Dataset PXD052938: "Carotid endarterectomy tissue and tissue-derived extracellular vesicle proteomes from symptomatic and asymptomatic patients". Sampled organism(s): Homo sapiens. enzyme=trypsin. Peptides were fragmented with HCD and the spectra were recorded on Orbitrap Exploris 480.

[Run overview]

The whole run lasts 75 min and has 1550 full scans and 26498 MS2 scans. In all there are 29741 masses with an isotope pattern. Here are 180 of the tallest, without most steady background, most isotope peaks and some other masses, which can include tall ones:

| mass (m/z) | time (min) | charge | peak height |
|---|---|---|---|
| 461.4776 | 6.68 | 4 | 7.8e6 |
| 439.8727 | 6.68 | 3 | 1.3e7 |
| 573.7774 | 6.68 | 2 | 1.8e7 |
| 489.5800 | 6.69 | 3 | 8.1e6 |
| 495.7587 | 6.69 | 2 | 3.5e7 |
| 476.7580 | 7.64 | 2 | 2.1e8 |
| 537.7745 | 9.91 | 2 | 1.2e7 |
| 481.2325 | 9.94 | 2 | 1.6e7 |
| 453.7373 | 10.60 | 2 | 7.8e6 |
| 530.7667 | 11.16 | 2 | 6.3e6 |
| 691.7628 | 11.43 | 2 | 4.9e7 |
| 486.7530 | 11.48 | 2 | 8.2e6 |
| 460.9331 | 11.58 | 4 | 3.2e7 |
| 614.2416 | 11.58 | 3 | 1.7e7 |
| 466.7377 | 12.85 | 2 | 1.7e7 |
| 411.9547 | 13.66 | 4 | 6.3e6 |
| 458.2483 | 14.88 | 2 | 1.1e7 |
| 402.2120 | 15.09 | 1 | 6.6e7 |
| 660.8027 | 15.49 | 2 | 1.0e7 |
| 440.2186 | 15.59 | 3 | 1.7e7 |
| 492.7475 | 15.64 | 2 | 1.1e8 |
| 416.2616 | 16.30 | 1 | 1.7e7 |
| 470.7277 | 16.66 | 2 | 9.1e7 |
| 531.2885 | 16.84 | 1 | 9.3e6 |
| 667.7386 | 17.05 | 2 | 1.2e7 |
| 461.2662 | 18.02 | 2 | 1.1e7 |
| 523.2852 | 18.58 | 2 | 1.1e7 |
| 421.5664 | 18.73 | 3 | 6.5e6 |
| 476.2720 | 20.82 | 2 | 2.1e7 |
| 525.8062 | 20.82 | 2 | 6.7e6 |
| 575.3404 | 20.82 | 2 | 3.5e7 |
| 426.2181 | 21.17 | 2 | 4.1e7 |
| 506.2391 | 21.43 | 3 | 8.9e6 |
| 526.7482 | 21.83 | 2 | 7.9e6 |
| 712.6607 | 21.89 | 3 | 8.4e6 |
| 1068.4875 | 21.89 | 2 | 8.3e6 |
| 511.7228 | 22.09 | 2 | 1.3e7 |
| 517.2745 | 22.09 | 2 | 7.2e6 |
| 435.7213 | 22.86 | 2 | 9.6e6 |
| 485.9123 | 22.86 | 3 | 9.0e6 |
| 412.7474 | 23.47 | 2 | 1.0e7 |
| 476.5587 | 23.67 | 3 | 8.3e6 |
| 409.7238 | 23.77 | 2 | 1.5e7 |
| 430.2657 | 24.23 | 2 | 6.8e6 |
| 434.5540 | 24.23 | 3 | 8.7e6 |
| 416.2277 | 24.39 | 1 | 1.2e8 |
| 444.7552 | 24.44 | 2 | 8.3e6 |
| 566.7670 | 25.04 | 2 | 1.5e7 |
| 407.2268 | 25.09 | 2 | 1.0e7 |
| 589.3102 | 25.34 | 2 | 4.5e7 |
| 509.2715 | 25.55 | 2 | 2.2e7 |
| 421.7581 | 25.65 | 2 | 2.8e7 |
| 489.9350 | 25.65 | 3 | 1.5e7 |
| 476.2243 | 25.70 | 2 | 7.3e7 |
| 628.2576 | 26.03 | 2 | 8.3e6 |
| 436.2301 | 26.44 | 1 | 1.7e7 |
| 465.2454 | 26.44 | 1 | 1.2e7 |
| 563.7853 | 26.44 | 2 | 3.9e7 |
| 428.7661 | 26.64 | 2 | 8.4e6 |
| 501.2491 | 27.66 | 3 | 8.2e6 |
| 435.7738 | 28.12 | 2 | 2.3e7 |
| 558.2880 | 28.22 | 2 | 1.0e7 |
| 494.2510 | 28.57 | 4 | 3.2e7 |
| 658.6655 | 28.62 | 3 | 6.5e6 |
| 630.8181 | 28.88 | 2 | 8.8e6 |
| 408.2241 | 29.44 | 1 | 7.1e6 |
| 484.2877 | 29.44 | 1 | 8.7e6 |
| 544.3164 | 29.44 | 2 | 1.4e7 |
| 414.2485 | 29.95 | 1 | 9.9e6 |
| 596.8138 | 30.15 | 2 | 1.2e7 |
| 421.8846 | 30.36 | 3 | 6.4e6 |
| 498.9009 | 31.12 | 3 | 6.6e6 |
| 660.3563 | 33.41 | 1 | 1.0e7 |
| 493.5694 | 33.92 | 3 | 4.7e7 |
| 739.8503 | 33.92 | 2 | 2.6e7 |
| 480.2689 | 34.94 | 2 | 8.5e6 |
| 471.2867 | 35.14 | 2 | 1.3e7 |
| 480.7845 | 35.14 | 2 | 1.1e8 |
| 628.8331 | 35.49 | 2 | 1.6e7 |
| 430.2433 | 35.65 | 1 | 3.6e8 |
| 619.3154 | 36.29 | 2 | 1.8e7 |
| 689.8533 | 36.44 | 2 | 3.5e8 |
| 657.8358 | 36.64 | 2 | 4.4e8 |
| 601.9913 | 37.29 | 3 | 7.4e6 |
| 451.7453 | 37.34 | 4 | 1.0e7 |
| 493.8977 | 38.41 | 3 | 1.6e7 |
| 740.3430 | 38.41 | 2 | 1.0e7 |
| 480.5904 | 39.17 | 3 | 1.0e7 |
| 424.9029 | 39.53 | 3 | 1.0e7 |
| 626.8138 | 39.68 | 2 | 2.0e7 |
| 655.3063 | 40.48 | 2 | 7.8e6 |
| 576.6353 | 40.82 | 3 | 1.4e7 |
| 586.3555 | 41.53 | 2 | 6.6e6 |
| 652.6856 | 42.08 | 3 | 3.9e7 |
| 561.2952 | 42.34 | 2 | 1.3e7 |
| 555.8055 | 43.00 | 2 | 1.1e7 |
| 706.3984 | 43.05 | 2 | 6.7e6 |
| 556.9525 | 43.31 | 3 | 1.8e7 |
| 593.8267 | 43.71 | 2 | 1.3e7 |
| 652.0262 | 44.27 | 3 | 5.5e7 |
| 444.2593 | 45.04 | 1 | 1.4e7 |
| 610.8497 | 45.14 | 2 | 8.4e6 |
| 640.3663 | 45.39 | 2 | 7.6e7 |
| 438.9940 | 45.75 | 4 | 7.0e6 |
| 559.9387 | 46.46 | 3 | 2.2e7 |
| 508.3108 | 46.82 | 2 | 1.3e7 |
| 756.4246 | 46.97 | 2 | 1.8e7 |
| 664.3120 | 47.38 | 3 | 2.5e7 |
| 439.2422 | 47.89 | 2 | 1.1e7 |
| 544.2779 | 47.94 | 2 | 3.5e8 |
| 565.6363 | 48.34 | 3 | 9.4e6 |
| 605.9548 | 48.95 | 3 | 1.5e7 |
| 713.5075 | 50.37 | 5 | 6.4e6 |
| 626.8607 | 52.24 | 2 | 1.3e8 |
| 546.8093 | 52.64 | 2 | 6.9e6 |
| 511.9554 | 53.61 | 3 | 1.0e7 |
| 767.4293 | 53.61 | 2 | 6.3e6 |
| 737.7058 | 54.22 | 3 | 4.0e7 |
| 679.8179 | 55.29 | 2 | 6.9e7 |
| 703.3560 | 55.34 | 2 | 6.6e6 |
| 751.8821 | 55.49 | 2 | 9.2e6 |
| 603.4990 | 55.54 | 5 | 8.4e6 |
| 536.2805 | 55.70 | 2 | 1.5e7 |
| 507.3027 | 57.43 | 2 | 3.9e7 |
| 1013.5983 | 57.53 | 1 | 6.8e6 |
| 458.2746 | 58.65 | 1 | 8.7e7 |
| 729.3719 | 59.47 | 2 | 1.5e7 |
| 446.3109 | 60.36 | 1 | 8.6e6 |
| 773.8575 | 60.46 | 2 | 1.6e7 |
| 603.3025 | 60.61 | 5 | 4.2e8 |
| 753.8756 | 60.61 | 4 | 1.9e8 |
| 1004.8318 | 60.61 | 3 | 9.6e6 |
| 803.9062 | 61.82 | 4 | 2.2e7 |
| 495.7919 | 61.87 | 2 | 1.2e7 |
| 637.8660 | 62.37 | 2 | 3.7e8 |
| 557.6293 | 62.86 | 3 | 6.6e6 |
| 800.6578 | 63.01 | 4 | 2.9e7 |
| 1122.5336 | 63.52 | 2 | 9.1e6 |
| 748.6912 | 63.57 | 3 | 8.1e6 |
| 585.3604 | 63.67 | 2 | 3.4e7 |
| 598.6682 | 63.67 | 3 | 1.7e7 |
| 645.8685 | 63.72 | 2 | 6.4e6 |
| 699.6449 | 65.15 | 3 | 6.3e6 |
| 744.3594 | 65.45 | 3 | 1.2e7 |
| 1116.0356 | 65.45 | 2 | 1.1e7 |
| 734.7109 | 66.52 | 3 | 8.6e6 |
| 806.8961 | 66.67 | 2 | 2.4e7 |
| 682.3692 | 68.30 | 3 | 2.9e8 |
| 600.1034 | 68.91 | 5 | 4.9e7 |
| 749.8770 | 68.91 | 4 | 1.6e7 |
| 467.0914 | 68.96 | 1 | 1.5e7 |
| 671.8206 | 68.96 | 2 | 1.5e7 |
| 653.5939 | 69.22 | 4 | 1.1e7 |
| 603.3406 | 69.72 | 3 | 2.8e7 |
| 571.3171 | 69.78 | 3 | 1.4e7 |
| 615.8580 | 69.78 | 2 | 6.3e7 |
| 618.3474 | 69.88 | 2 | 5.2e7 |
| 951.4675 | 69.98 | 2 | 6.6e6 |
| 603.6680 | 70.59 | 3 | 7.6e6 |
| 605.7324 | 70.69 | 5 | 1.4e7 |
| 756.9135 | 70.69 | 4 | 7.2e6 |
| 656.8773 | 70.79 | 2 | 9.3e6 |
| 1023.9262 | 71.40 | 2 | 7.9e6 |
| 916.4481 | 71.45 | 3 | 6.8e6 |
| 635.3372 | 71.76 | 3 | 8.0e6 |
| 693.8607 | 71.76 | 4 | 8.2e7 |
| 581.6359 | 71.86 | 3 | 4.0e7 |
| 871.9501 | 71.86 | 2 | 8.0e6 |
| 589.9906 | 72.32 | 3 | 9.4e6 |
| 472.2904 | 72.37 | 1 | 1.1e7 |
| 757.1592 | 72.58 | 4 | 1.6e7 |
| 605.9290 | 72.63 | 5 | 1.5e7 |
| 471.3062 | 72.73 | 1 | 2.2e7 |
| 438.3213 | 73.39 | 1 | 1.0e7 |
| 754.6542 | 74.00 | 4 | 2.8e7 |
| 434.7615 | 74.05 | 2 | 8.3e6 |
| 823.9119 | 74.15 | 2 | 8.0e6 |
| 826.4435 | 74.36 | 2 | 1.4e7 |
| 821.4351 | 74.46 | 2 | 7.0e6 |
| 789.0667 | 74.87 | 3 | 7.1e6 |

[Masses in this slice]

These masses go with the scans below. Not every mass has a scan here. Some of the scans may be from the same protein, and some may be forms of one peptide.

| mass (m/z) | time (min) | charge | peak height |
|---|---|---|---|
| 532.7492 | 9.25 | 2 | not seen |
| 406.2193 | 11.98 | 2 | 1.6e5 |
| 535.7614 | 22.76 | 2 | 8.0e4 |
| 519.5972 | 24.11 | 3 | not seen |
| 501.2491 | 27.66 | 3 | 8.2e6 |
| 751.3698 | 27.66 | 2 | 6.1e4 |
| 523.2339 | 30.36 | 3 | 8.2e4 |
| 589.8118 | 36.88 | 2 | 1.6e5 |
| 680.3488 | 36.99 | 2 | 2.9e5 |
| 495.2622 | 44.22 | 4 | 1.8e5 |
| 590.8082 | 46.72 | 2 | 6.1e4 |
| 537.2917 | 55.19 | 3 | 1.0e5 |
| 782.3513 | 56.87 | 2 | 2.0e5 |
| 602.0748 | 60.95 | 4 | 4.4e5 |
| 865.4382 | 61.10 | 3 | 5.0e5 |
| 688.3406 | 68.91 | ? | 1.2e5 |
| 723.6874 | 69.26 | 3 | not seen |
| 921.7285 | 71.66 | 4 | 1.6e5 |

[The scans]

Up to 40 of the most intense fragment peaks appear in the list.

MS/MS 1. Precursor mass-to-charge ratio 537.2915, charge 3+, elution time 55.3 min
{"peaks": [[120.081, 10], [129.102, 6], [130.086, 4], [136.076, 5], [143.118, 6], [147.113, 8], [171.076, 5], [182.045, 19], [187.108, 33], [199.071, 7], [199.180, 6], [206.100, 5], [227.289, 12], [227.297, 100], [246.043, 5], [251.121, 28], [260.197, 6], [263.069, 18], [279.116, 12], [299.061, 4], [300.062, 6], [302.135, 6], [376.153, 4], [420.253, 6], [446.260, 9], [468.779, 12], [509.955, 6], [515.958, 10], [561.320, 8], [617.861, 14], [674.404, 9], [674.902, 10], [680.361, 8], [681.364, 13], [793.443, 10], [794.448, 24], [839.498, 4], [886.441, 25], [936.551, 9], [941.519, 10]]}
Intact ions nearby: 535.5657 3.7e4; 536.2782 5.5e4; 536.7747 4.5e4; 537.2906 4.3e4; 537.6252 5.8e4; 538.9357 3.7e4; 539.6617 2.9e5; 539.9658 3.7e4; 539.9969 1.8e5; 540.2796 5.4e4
Peak identities: y1 147.11, y2 260.20, y7 839.50, y7²⁺ 420.25, y8 936.55, y8²⁺ 468.78, y10²⁺ 561.32, y11²⁺ 617.86, y12²⁺ 674.40, b2 263.07, b3 376.15, y1-H2O 129.10, y1-NH3 130.09, b2-CH4SO 199.07, p-CH4SO³⁺ 515.96, y12²⁺ isotope 674.90
Best candidate: DM[Oxidation]LLANPHELSLLK
Estimated confidence: near certain

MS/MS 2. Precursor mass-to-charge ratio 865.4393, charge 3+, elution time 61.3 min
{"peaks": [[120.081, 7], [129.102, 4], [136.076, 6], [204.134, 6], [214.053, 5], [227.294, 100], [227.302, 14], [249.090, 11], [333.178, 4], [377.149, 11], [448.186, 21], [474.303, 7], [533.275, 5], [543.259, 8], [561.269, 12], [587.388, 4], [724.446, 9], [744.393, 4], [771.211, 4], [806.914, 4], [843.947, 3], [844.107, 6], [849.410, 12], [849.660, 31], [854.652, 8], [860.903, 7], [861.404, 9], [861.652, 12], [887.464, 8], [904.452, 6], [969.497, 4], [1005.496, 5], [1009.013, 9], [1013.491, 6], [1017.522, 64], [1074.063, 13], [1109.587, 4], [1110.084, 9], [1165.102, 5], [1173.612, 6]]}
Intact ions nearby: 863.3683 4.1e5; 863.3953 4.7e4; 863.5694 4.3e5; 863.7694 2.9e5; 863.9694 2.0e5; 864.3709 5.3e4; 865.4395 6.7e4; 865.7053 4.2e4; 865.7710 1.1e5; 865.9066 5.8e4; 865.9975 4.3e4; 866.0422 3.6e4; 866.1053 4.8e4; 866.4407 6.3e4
Peak identities: y4 474.30, y5 587.39, y6 724.45, y15²⁺ 843.95, y16²⁺ 887.46, y18²⁺ 1017.52, y19²⁺ 1074.06, y20²⁺ 1109.59, y21²⁺ 1173.61, b2 249.09, b3 377.15, b4 448.19, b5 561.27, y18-NH3²⁺ 1009.01, y21-NH3²⁺ 1165.10, b5-H2O 543.26, a5 533.28, p-CH4SO³⁺ 844.11, immonium Y 136.08, y20²⁺ isotope 1110.08
Best candidate: TM[Oxidation]QALPYSTVGNSNNYLHLSVLR
Estimated confidence: very likely

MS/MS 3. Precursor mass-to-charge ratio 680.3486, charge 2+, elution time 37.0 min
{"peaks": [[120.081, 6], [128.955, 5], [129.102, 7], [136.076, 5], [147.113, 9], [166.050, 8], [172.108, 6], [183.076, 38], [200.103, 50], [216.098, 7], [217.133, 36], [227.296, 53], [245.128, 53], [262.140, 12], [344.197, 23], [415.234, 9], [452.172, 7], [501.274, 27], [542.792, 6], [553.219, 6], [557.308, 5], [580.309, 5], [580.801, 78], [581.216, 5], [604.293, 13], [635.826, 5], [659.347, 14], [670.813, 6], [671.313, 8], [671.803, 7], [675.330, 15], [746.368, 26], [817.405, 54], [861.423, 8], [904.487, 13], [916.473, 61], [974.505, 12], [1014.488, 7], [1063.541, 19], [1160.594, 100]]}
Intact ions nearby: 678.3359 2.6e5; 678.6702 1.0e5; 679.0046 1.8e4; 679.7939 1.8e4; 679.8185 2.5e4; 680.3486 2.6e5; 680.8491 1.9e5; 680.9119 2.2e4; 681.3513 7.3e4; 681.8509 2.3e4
Peak identities: y1 147.11, y2 262.14, y5 604.29, y6 675.33, y7 746.37, y8 817.41, y9 916.47, y10 1063.54, y11 1160.59, y11²⁺ 580.80, b2 200.10, y1-H2O 129.10, y12-H2O²⁺ 635.83, b2-NH3 183.08, a2 172.11, PF-CO internal 217.13, PF internal 245.13, PFV internal 344.20, PFVA internal 415.23, PFVAAA internal 557.31, immonium F 120.08
Best candidate: AQPFVAAANIDDK
Estimated confidence: near certain

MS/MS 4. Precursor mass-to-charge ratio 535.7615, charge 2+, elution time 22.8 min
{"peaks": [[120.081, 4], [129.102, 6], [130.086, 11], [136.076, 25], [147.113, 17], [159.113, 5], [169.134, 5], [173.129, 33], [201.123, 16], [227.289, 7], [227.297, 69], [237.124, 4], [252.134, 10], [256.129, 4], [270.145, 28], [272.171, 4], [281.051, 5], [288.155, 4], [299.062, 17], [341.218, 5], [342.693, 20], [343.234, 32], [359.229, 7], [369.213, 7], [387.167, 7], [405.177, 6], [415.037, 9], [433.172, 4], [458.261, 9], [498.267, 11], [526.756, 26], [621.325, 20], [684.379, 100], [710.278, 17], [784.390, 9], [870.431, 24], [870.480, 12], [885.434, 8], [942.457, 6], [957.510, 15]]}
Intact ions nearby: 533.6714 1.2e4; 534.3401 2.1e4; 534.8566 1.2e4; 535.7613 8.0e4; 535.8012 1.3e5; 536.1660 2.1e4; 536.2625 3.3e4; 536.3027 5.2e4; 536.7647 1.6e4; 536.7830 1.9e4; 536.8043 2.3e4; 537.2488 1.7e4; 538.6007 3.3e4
Peak identities: y1 147.11, y3 343.23, y4 458.26, y5 621.33, y6 784.39, y7 885.43, y8 942.46, y1-H2O 129.10, y1-NH3 130.09, b4-NH3 433.17, b6-H2O 710.28, p-H2O²⁺ 526.76, immonium Y 136.08
Best candidate: QGTYYDPVK
Estimated confidence: near certain

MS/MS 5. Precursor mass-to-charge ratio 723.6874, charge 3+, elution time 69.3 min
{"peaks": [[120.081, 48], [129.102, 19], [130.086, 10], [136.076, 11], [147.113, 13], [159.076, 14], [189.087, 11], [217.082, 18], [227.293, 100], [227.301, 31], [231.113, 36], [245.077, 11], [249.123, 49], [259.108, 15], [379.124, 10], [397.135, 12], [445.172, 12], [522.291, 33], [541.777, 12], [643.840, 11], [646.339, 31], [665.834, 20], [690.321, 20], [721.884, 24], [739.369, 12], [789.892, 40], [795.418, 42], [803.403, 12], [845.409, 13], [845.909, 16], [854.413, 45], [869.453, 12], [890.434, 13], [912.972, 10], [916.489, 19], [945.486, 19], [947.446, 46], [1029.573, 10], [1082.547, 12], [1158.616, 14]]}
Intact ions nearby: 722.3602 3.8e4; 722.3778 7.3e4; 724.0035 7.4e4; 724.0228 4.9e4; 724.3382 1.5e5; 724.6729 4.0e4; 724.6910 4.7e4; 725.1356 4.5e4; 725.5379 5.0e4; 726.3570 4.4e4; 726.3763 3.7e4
Peak identities: y1 147.11, y5 690.32, y6 803.40, y7 916.49, y8 1029.57, y9 1158.62, y10²⁺ 643.84, y12²⁺ 721.88, y13²⁺ 795.42, b2 245.08, y1-H2O 129.10, y1-NH3 130.09, a2 217.08, immonium F 120.08, immonium Y 136.08
Best candidate: EDTSFFGVQEIIIHDQYK
Estimated confidence: near certain

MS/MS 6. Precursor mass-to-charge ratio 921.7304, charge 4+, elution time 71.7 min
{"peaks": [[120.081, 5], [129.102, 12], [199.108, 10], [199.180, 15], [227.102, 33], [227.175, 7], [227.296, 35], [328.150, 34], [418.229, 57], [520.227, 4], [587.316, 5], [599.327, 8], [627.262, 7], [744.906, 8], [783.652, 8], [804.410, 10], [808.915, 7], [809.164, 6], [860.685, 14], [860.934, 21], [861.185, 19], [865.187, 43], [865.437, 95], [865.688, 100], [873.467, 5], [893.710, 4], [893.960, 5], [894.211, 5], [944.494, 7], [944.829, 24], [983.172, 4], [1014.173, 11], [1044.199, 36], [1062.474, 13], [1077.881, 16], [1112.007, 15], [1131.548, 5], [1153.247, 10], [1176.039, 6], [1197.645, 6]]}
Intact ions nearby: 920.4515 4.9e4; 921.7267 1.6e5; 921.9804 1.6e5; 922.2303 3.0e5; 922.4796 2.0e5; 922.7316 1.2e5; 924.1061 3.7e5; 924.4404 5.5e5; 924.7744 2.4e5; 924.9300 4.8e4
Peak identities: y4 418.23, y9 873.47, y12 1197.65, y12²⁺ 599.33, y14²⁺ 744.91, y16³⁺ 587.32, y25³⁺ 944.49, y28³⁺ 1044.20, y29³⁺ 1077.88, y31³⁺ 1153.25, y31⁴⁺ 865.19, b2 227.18, y1-H2O 129.10, a2 199.18, PET internal 328.15, PETPSD internal 627.26, immonium F 120.08, y31⁴⁺ isotope 865.44, y31⁴⁺ 2nd isotope 865.69
Best candidate: LLPETPSDPFAIWQITDRDYKPQVGVIADPSSK
Estimated confidence: very likely

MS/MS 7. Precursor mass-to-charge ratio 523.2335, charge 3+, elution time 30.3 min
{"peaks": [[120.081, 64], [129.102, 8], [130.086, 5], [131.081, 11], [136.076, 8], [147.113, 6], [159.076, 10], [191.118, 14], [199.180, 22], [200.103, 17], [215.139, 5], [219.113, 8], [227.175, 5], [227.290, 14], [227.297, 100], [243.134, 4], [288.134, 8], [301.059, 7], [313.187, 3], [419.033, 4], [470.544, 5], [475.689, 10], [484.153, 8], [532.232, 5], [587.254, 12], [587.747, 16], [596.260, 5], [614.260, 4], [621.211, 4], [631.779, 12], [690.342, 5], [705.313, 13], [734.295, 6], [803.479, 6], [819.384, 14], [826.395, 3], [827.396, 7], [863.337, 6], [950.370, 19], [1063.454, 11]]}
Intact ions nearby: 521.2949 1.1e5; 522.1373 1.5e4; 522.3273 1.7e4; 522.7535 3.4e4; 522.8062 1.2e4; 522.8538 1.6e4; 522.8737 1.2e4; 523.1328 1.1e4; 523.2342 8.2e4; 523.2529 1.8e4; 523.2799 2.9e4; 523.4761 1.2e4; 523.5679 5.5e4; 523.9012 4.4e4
Peak identities: y1 147.11, y3 484.15, y4 621.21, y5 734.30, y6 863.34, y7 950.37, y7²⁺ 475.69, y8 1063.45, y8²⁺ 532.23, y9²⁺ 596.26, y10²⁺ 631.78, y11²⁺ 705.31, y11³⁺ 470.54, b2 159.08, y1-H2O 129.10, y1-NH3 130.09, y9-H2O²⁺ 587.25, y9-NH3²⁺ 587.75, b3-H2O 288.13, a2 131.08, FA-CO internal 191.12, AQ internal 200.10, EL-CO internal 215.14, FA internal 219.11, EL internal 243.13, AQL internal 313.19, immonium F 120.08
Best candidate: GTFAQLSELHC[Cysteinyl]DK
Estimated confidence: very likely

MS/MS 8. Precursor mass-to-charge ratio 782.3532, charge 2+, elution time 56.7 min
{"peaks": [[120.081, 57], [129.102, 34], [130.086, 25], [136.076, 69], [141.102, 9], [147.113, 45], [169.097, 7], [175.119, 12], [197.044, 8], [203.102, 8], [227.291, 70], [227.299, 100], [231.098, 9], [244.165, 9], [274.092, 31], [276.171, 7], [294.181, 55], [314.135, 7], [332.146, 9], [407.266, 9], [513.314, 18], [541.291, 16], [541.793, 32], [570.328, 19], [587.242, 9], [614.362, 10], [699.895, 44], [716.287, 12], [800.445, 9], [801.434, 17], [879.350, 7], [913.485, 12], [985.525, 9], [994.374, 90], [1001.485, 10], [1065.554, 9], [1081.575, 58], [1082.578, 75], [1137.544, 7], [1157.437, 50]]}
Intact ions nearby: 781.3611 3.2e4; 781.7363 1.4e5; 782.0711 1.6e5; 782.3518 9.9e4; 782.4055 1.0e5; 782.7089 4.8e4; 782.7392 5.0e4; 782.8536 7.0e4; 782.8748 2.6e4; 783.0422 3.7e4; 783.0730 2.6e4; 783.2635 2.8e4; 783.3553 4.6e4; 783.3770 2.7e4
Peak identities: y1 147.11, y2 294.18, y3 407.27, y4 570.33, b5 587.24, b6 716.29, b7 879.35, b8 994.37, b9 1157.44, y1-H2O 129.10, y1-NH3 130.09, y2-H2O 276.17, immonium F 120.08, immonium Y 136.08
Best candidate: [Acetyl]-GTRDDEYDYLFK
Estimated confidence: near certain
Looks chimeric with: TETITGFQVDAVPANGQTPIQR [z=3] - y1 175.12, b2 231.10, b3 332.15, y4 513.31, y5 614.36, y8 913.49, y10 1081.58

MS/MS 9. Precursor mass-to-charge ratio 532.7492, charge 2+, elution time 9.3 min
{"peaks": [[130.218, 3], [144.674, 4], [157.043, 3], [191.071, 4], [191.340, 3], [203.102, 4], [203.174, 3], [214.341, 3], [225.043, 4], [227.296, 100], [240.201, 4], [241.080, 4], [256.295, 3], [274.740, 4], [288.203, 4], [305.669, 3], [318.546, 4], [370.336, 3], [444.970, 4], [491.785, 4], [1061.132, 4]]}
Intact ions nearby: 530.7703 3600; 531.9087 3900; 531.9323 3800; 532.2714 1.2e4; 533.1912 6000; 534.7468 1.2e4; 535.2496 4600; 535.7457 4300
Peak identities: none made
Best candidate: unassigned

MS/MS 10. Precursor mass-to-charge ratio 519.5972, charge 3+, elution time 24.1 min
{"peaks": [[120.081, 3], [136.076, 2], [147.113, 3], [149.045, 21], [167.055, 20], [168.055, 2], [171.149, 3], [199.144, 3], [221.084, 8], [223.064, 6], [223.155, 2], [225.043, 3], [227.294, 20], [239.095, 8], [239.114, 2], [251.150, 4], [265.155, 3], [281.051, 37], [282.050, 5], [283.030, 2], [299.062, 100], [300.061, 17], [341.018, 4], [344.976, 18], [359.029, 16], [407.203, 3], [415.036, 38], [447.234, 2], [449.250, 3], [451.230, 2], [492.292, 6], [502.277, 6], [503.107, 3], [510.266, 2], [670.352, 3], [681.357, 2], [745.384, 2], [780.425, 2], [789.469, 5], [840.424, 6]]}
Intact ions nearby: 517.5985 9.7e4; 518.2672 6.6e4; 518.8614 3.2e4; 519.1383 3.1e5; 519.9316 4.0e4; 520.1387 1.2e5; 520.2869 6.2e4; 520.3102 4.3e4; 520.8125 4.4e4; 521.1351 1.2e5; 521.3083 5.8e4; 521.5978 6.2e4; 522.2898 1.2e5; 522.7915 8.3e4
Peak identities: none made
Best candidate: not identified

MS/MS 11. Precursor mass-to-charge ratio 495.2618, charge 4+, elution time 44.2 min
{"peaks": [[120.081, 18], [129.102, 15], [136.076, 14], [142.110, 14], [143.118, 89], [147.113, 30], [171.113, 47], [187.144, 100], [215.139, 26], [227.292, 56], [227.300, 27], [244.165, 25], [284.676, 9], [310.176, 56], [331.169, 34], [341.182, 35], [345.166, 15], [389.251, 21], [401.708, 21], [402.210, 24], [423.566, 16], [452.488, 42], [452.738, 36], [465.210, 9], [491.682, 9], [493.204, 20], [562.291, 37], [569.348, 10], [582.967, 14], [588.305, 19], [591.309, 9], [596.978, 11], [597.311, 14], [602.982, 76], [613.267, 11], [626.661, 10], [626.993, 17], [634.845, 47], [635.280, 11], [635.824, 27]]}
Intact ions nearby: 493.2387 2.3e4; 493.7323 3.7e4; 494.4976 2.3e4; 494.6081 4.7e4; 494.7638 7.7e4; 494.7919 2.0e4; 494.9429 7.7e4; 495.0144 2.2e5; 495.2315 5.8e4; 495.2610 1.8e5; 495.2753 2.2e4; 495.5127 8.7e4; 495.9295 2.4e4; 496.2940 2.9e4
Peak identities: y1 147.11, y2 244.17, y5²⁺ 284.68, y16⁴⁺ 452.74, y17³⁺ 626.99, b2 171.11, y1-H2O 129.10, y3-NH3 341.18, a2 143.12
Best candidate: VAPEEHPTLLTEAPLNPK and a sodium ion in place of a proton (+21.982 Da), position not fixed by the fragments
Estimated confidence: toss-up

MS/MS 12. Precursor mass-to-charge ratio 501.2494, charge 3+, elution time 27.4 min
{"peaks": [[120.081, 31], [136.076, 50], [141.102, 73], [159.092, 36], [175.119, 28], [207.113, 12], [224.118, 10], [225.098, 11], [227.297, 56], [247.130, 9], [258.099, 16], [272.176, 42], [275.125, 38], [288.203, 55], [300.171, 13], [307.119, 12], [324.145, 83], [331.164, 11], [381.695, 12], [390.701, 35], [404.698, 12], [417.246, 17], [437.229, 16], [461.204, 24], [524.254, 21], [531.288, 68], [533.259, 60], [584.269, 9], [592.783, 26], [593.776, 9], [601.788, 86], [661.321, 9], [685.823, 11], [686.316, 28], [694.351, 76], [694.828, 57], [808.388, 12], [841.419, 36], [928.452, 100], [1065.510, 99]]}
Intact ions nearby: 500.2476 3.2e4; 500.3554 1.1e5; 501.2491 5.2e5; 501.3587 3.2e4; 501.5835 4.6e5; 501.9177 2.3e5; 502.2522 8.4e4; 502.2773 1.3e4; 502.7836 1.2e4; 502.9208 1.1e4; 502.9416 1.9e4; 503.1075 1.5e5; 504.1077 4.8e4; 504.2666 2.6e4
Peak identities: y1 175.12, y2 288.20, y3 417.25, y4 531.29, y5 694.35, y6 841.42, y7 928.45, y8 1065.51, y8²⁺ 533.26, y9²⁺ 601.79, y10²⁺ 694.83, b2 300.17, b3 437.23, b5 661.32, b5²⁺ 331.16, b6 808.39, b6²⁺ 404.70, y8-H2O²⁺ 524.25, y9-H2O²⁺ 592.78, y10-H2O²⁺ 685.82, y10-NH3²⁺ 686.32, a2 272.18, HS internal 225.10, HH-CO internal 247.13, HH internal 275.13, WH internal 324.15, WHH internal 461.20, immonium F 120.08, immonium Y 136.08, immonium W 159.09
Best candidate: IWHHSFYNELR
Estimated confidence: near certain

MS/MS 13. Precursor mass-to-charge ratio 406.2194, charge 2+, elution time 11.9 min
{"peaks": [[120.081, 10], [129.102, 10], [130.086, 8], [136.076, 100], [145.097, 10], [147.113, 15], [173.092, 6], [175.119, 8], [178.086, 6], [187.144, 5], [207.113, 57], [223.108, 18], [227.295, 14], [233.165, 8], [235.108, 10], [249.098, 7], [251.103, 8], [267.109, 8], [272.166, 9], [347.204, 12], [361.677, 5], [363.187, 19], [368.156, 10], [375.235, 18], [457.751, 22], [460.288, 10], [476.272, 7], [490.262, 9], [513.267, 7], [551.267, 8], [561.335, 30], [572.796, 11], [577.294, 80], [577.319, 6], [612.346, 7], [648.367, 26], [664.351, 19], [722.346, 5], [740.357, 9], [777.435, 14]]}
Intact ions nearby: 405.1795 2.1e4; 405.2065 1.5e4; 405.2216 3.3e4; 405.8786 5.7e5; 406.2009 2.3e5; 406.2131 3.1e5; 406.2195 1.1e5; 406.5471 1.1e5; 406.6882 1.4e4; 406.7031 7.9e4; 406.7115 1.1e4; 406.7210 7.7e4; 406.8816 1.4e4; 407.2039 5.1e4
Peak identities: y1 175.12, y3 347.20, y4 460.29, y5 561.34, y6 648.37, b2 251.10, y5-H2O²⁺ 272.17, a2 223.11, immonium Y 136.08
Best candidate: YSTLTAR
Estimated confidence: near certain

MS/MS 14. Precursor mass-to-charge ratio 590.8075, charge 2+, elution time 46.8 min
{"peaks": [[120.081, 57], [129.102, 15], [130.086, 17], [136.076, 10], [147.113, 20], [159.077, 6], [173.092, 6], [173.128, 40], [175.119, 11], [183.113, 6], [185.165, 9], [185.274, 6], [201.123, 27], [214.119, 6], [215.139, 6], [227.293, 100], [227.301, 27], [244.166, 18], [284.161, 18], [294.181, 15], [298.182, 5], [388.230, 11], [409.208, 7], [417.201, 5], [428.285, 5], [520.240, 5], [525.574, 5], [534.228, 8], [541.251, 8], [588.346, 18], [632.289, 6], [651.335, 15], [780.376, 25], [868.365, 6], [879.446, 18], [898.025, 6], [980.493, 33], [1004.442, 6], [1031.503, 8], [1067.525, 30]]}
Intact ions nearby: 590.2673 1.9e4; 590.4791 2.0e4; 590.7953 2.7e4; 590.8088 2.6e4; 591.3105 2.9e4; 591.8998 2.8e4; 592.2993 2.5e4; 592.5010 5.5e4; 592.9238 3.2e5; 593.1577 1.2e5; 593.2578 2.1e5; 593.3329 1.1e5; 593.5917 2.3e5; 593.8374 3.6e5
Peak identities: y1 147.11, y2 294.18, y3 409.21, y5 651.34, y6 780.38, y7 879.45, y8 980.49, y9 1067.53, b2 201.12, y1-H2O 129.10, y1-NH3 130.09, y4-H2O 520.24, b2-H2O 183.11, b3-H2O 284.16, a2 173.13, STVE internal 417.20, immonium F 120.08
Best candidate: ISTVELEDFK
Estimated confidence: near certain

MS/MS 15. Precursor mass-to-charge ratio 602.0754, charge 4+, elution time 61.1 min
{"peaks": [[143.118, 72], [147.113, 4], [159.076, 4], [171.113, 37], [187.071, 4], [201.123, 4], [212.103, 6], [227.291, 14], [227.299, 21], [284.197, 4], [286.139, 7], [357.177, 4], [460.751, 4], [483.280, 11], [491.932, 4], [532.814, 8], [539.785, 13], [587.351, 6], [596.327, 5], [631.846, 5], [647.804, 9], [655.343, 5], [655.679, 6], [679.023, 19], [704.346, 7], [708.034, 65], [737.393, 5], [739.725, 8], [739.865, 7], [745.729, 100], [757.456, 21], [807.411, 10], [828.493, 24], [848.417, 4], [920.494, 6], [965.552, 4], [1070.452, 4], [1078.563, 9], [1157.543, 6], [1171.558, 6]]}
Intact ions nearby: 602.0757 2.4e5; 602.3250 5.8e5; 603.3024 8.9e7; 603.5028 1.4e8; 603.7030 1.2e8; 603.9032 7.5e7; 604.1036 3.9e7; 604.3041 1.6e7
Peak identities: y5 587.35, y7 757.46, y8 828.49, y9 965.55, y9²⁺ 483.28, y10²⁺ 532.81, y17³⁺ 655.34, y18³⁺ 679.02, y19³⁺ 708.03, y20³⁺ 745.73, b2 171.11, b3 284.20, a2 143.12, SA internal 159.08, GE internal 187.07, LS internal 201.12, GLGE internal 357.18, y17³⁺ isotope 655.68
Best candidate: AVLSAEQLRDEEVHAGLGELLR
Estimated confidence: very likely

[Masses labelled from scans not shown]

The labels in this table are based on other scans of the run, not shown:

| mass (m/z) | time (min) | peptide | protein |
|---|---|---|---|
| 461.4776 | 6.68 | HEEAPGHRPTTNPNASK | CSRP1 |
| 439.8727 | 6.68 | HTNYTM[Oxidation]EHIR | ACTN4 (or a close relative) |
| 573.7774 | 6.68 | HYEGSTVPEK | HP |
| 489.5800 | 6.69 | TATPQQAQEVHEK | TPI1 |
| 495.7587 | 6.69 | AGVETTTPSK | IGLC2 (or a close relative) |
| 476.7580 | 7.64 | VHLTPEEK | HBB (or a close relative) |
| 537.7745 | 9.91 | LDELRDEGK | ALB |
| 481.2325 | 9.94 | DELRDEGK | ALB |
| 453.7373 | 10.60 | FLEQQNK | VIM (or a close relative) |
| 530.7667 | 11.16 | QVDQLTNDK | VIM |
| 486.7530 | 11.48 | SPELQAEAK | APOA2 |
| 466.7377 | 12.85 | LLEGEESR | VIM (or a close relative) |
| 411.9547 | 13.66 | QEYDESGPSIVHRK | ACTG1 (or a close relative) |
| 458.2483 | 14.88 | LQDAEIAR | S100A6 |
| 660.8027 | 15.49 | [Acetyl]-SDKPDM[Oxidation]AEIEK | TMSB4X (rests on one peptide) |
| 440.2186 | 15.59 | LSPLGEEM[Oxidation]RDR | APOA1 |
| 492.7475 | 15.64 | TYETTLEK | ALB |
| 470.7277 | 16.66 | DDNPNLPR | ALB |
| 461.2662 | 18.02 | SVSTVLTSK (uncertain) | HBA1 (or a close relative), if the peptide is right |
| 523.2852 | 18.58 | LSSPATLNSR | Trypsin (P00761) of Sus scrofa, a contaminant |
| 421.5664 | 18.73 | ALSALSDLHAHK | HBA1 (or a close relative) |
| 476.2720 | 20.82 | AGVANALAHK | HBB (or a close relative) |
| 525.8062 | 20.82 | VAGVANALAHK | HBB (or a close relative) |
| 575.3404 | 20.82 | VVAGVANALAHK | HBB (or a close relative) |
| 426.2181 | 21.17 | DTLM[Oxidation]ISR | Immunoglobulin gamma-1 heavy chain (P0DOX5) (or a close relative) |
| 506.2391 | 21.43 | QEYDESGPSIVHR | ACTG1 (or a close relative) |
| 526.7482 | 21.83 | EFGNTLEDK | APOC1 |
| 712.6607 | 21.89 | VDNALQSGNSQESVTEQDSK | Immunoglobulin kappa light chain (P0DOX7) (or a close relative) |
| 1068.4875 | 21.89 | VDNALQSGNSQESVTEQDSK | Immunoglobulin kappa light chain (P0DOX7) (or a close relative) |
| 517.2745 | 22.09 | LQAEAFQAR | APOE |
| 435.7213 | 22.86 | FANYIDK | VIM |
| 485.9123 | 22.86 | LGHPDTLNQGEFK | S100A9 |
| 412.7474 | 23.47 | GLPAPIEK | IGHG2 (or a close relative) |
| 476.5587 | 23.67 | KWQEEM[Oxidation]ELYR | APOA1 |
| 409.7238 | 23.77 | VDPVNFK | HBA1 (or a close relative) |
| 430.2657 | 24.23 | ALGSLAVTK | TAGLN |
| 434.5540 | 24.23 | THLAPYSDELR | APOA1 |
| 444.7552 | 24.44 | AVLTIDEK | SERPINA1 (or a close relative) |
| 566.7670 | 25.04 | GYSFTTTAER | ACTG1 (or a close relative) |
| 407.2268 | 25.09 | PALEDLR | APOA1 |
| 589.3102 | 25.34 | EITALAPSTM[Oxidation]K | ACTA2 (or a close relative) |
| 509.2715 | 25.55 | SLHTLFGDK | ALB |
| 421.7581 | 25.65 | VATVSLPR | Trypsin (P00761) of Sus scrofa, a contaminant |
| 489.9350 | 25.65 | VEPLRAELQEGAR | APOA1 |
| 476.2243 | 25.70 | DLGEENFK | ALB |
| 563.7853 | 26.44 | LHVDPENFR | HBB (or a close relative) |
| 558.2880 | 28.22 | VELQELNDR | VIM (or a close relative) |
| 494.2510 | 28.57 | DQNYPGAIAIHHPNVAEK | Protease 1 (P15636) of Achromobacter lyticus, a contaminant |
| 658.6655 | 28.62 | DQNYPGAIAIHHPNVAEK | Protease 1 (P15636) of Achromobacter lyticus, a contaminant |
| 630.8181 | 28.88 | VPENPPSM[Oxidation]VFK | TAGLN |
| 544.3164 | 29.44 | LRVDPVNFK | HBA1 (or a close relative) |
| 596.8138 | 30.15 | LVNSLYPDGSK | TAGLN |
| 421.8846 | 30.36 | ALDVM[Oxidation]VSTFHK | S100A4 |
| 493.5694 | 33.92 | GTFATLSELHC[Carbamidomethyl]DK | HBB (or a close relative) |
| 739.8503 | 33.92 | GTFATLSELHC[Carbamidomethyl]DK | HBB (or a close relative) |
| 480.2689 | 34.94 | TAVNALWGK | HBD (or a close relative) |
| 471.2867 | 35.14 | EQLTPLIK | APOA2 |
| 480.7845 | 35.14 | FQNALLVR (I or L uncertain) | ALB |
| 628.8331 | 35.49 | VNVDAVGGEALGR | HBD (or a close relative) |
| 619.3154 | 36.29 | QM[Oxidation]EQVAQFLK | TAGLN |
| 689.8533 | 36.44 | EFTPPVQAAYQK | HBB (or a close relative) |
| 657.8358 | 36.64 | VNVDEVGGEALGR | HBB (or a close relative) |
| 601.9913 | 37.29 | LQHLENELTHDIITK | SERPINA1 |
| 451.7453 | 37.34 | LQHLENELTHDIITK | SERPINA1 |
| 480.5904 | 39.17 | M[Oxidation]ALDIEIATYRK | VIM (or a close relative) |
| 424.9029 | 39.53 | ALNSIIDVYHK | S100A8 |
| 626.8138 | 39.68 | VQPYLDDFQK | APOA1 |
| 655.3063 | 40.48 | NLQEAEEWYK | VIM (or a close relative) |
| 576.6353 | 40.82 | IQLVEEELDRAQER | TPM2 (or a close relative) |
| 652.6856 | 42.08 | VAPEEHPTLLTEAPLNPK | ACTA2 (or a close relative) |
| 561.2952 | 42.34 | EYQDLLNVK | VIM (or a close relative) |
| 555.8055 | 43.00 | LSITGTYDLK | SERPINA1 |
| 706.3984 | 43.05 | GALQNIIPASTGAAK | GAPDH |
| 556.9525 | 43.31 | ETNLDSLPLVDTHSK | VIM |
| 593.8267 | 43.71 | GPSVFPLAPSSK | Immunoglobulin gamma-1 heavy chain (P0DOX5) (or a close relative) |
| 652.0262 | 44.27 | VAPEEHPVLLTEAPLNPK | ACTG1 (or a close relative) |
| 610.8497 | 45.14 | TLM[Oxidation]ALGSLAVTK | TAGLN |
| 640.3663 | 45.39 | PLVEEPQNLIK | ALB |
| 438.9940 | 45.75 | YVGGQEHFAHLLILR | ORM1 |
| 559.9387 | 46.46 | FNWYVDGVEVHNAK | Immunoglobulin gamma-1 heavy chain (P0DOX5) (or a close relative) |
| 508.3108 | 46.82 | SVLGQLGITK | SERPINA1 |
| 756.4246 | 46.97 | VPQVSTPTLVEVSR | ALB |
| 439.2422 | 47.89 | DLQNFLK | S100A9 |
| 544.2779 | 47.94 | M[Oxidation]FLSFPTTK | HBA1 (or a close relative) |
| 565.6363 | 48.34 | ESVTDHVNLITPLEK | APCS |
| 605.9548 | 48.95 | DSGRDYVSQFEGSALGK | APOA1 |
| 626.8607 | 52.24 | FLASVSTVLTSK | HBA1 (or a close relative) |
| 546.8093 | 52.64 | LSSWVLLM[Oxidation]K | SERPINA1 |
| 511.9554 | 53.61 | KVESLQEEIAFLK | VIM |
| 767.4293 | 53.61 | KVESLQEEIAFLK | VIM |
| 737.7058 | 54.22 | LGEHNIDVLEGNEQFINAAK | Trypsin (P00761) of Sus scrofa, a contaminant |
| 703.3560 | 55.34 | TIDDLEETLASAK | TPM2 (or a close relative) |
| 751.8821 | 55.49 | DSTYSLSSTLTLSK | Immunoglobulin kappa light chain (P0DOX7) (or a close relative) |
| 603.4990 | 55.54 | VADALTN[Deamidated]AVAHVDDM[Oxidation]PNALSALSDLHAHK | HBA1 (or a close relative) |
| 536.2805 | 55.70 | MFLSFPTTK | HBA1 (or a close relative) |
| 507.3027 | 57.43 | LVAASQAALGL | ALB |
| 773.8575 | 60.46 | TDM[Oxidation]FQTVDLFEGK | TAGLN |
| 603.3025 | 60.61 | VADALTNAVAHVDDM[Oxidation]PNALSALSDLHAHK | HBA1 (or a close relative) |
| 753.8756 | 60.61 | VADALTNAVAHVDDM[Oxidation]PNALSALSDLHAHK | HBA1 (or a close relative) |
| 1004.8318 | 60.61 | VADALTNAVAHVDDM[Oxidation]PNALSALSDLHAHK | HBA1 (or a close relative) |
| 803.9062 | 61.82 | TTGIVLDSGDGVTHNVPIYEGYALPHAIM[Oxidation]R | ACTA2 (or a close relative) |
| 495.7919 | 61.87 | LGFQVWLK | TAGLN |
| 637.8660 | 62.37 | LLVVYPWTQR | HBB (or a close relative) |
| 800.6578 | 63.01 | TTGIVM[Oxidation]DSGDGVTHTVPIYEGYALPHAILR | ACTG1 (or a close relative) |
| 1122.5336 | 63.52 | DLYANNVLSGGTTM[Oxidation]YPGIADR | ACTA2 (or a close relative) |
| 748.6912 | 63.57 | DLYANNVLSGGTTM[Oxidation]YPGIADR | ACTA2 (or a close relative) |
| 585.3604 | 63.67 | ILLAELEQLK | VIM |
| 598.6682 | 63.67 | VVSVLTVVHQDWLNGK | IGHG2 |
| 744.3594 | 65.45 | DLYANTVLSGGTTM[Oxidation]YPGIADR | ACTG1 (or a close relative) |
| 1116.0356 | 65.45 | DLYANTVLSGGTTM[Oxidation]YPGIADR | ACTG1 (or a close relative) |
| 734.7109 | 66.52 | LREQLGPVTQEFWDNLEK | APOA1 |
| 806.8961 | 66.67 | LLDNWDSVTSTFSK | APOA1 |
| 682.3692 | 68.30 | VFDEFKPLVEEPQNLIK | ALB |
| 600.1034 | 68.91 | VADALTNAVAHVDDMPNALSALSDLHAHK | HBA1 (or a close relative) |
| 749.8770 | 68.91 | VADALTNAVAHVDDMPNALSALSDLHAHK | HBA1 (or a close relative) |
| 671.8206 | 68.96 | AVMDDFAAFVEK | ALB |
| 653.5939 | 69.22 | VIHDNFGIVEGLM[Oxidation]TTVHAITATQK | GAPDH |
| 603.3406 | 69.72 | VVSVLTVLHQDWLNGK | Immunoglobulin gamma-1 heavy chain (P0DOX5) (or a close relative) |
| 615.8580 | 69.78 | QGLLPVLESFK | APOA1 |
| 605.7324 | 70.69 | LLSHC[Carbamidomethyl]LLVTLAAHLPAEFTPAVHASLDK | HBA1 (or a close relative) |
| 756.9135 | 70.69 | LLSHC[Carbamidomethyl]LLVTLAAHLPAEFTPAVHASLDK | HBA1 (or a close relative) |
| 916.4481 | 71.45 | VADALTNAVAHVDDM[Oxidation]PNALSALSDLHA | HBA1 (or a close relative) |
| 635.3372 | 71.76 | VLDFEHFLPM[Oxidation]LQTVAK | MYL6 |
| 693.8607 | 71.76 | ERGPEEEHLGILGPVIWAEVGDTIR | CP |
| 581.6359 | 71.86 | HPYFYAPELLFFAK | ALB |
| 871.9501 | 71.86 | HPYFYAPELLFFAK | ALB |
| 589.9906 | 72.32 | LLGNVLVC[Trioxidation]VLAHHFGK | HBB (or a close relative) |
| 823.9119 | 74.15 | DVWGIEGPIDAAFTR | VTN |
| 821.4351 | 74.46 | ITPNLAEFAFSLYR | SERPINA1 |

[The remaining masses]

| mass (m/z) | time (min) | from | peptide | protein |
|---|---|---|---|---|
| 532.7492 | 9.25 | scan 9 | no label | - |
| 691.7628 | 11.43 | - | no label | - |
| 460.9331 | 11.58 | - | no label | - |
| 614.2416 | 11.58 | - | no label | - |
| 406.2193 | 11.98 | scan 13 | YSTLTAR | LMCD1 |
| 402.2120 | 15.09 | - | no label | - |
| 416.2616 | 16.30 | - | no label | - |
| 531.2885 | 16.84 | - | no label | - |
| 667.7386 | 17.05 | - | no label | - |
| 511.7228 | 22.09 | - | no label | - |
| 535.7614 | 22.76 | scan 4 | QGTYYDPVK | LTBP1 |
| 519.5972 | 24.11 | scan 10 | no label | - |
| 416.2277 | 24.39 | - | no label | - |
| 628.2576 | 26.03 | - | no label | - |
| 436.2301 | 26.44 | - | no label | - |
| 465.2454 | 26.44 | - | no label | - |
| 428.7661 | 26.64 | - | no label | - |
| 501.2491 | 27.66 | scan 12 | IWHHSFYNELR | ACTA2 (or a close relative) |
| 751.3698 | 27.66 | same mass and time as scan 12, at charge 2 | IWHHSFYNELR | ACTA2 (or a close relative) |
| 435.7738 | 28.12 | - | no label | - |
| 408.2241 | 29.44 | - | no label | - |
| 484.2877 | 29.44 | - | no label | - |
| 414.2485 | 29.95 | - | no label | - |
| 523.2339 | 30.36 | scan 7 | GTFAQLSELHC[Cysteinyl]DK | HBG2 (or a close relative) |
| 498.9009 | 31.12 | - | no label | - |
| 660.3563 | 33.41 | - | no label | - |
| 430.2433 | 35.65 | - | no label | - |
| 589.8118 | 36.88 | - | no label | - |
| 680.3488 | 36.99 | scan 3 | AQPFVAAANIDDK | PDLIM3 (or a close relative) |
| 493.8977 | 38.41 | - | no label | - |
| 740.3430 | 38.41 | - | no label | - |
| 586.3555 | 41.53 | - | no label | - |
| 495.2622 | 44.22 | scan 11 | VAPEEHPTLLTEAPLNPK plus a sodium ion in place of a proton (+21.982 Da), site not determined (only a guess) | ACTA2 (or a close relative), if the peptide is right |
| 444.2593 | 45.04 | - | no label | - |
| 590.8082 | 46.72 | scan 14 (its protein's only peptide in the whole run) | ISTVELEDFK | ASPN (rests on one peptide) |
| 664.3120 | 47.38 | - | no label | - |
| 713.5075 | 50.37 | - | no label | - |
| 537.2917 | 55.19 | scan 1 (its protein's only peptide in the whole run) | DM[Oxidation]LLANPHELSLLK | DDI2 (rests on one peptide) |
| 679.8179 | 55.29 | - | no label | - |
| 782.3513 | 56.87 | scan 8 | [Acetyl]-GTRDDEYDYLFK | RAB11B (or a close relative) |
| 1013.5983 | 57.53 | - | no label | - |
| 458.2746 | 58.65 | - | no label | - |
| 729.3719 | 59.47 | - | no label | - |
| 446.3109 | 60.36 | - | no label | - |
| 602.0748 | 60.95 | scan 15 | AVLSAEQLRDEEVHAGLGELLR | SERPINH1 |
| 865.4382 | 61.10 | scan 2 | TM[Oxidation]QALPYSTVGNSNNYLHLSVLR | C3 |
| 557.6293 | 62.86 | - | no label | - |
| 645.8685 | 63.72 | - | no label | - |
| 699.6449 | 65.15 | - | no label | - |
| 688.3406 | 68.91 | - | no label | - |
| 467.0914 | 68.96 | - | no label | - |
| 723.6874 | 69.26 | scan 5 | EDTSFFGVQEIIIHDQYK | F11 |
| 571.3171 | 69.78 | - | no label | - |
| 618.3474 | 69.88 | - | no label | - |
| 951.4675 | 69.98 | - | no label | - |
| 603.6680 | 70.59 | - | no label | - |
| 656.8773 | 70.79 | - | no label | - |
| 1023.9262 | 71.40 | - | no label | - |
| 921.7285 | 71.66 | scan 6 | LLPETPSDPFAIWQITDRDYKPQVGVIADPSSK | COL12A1 |
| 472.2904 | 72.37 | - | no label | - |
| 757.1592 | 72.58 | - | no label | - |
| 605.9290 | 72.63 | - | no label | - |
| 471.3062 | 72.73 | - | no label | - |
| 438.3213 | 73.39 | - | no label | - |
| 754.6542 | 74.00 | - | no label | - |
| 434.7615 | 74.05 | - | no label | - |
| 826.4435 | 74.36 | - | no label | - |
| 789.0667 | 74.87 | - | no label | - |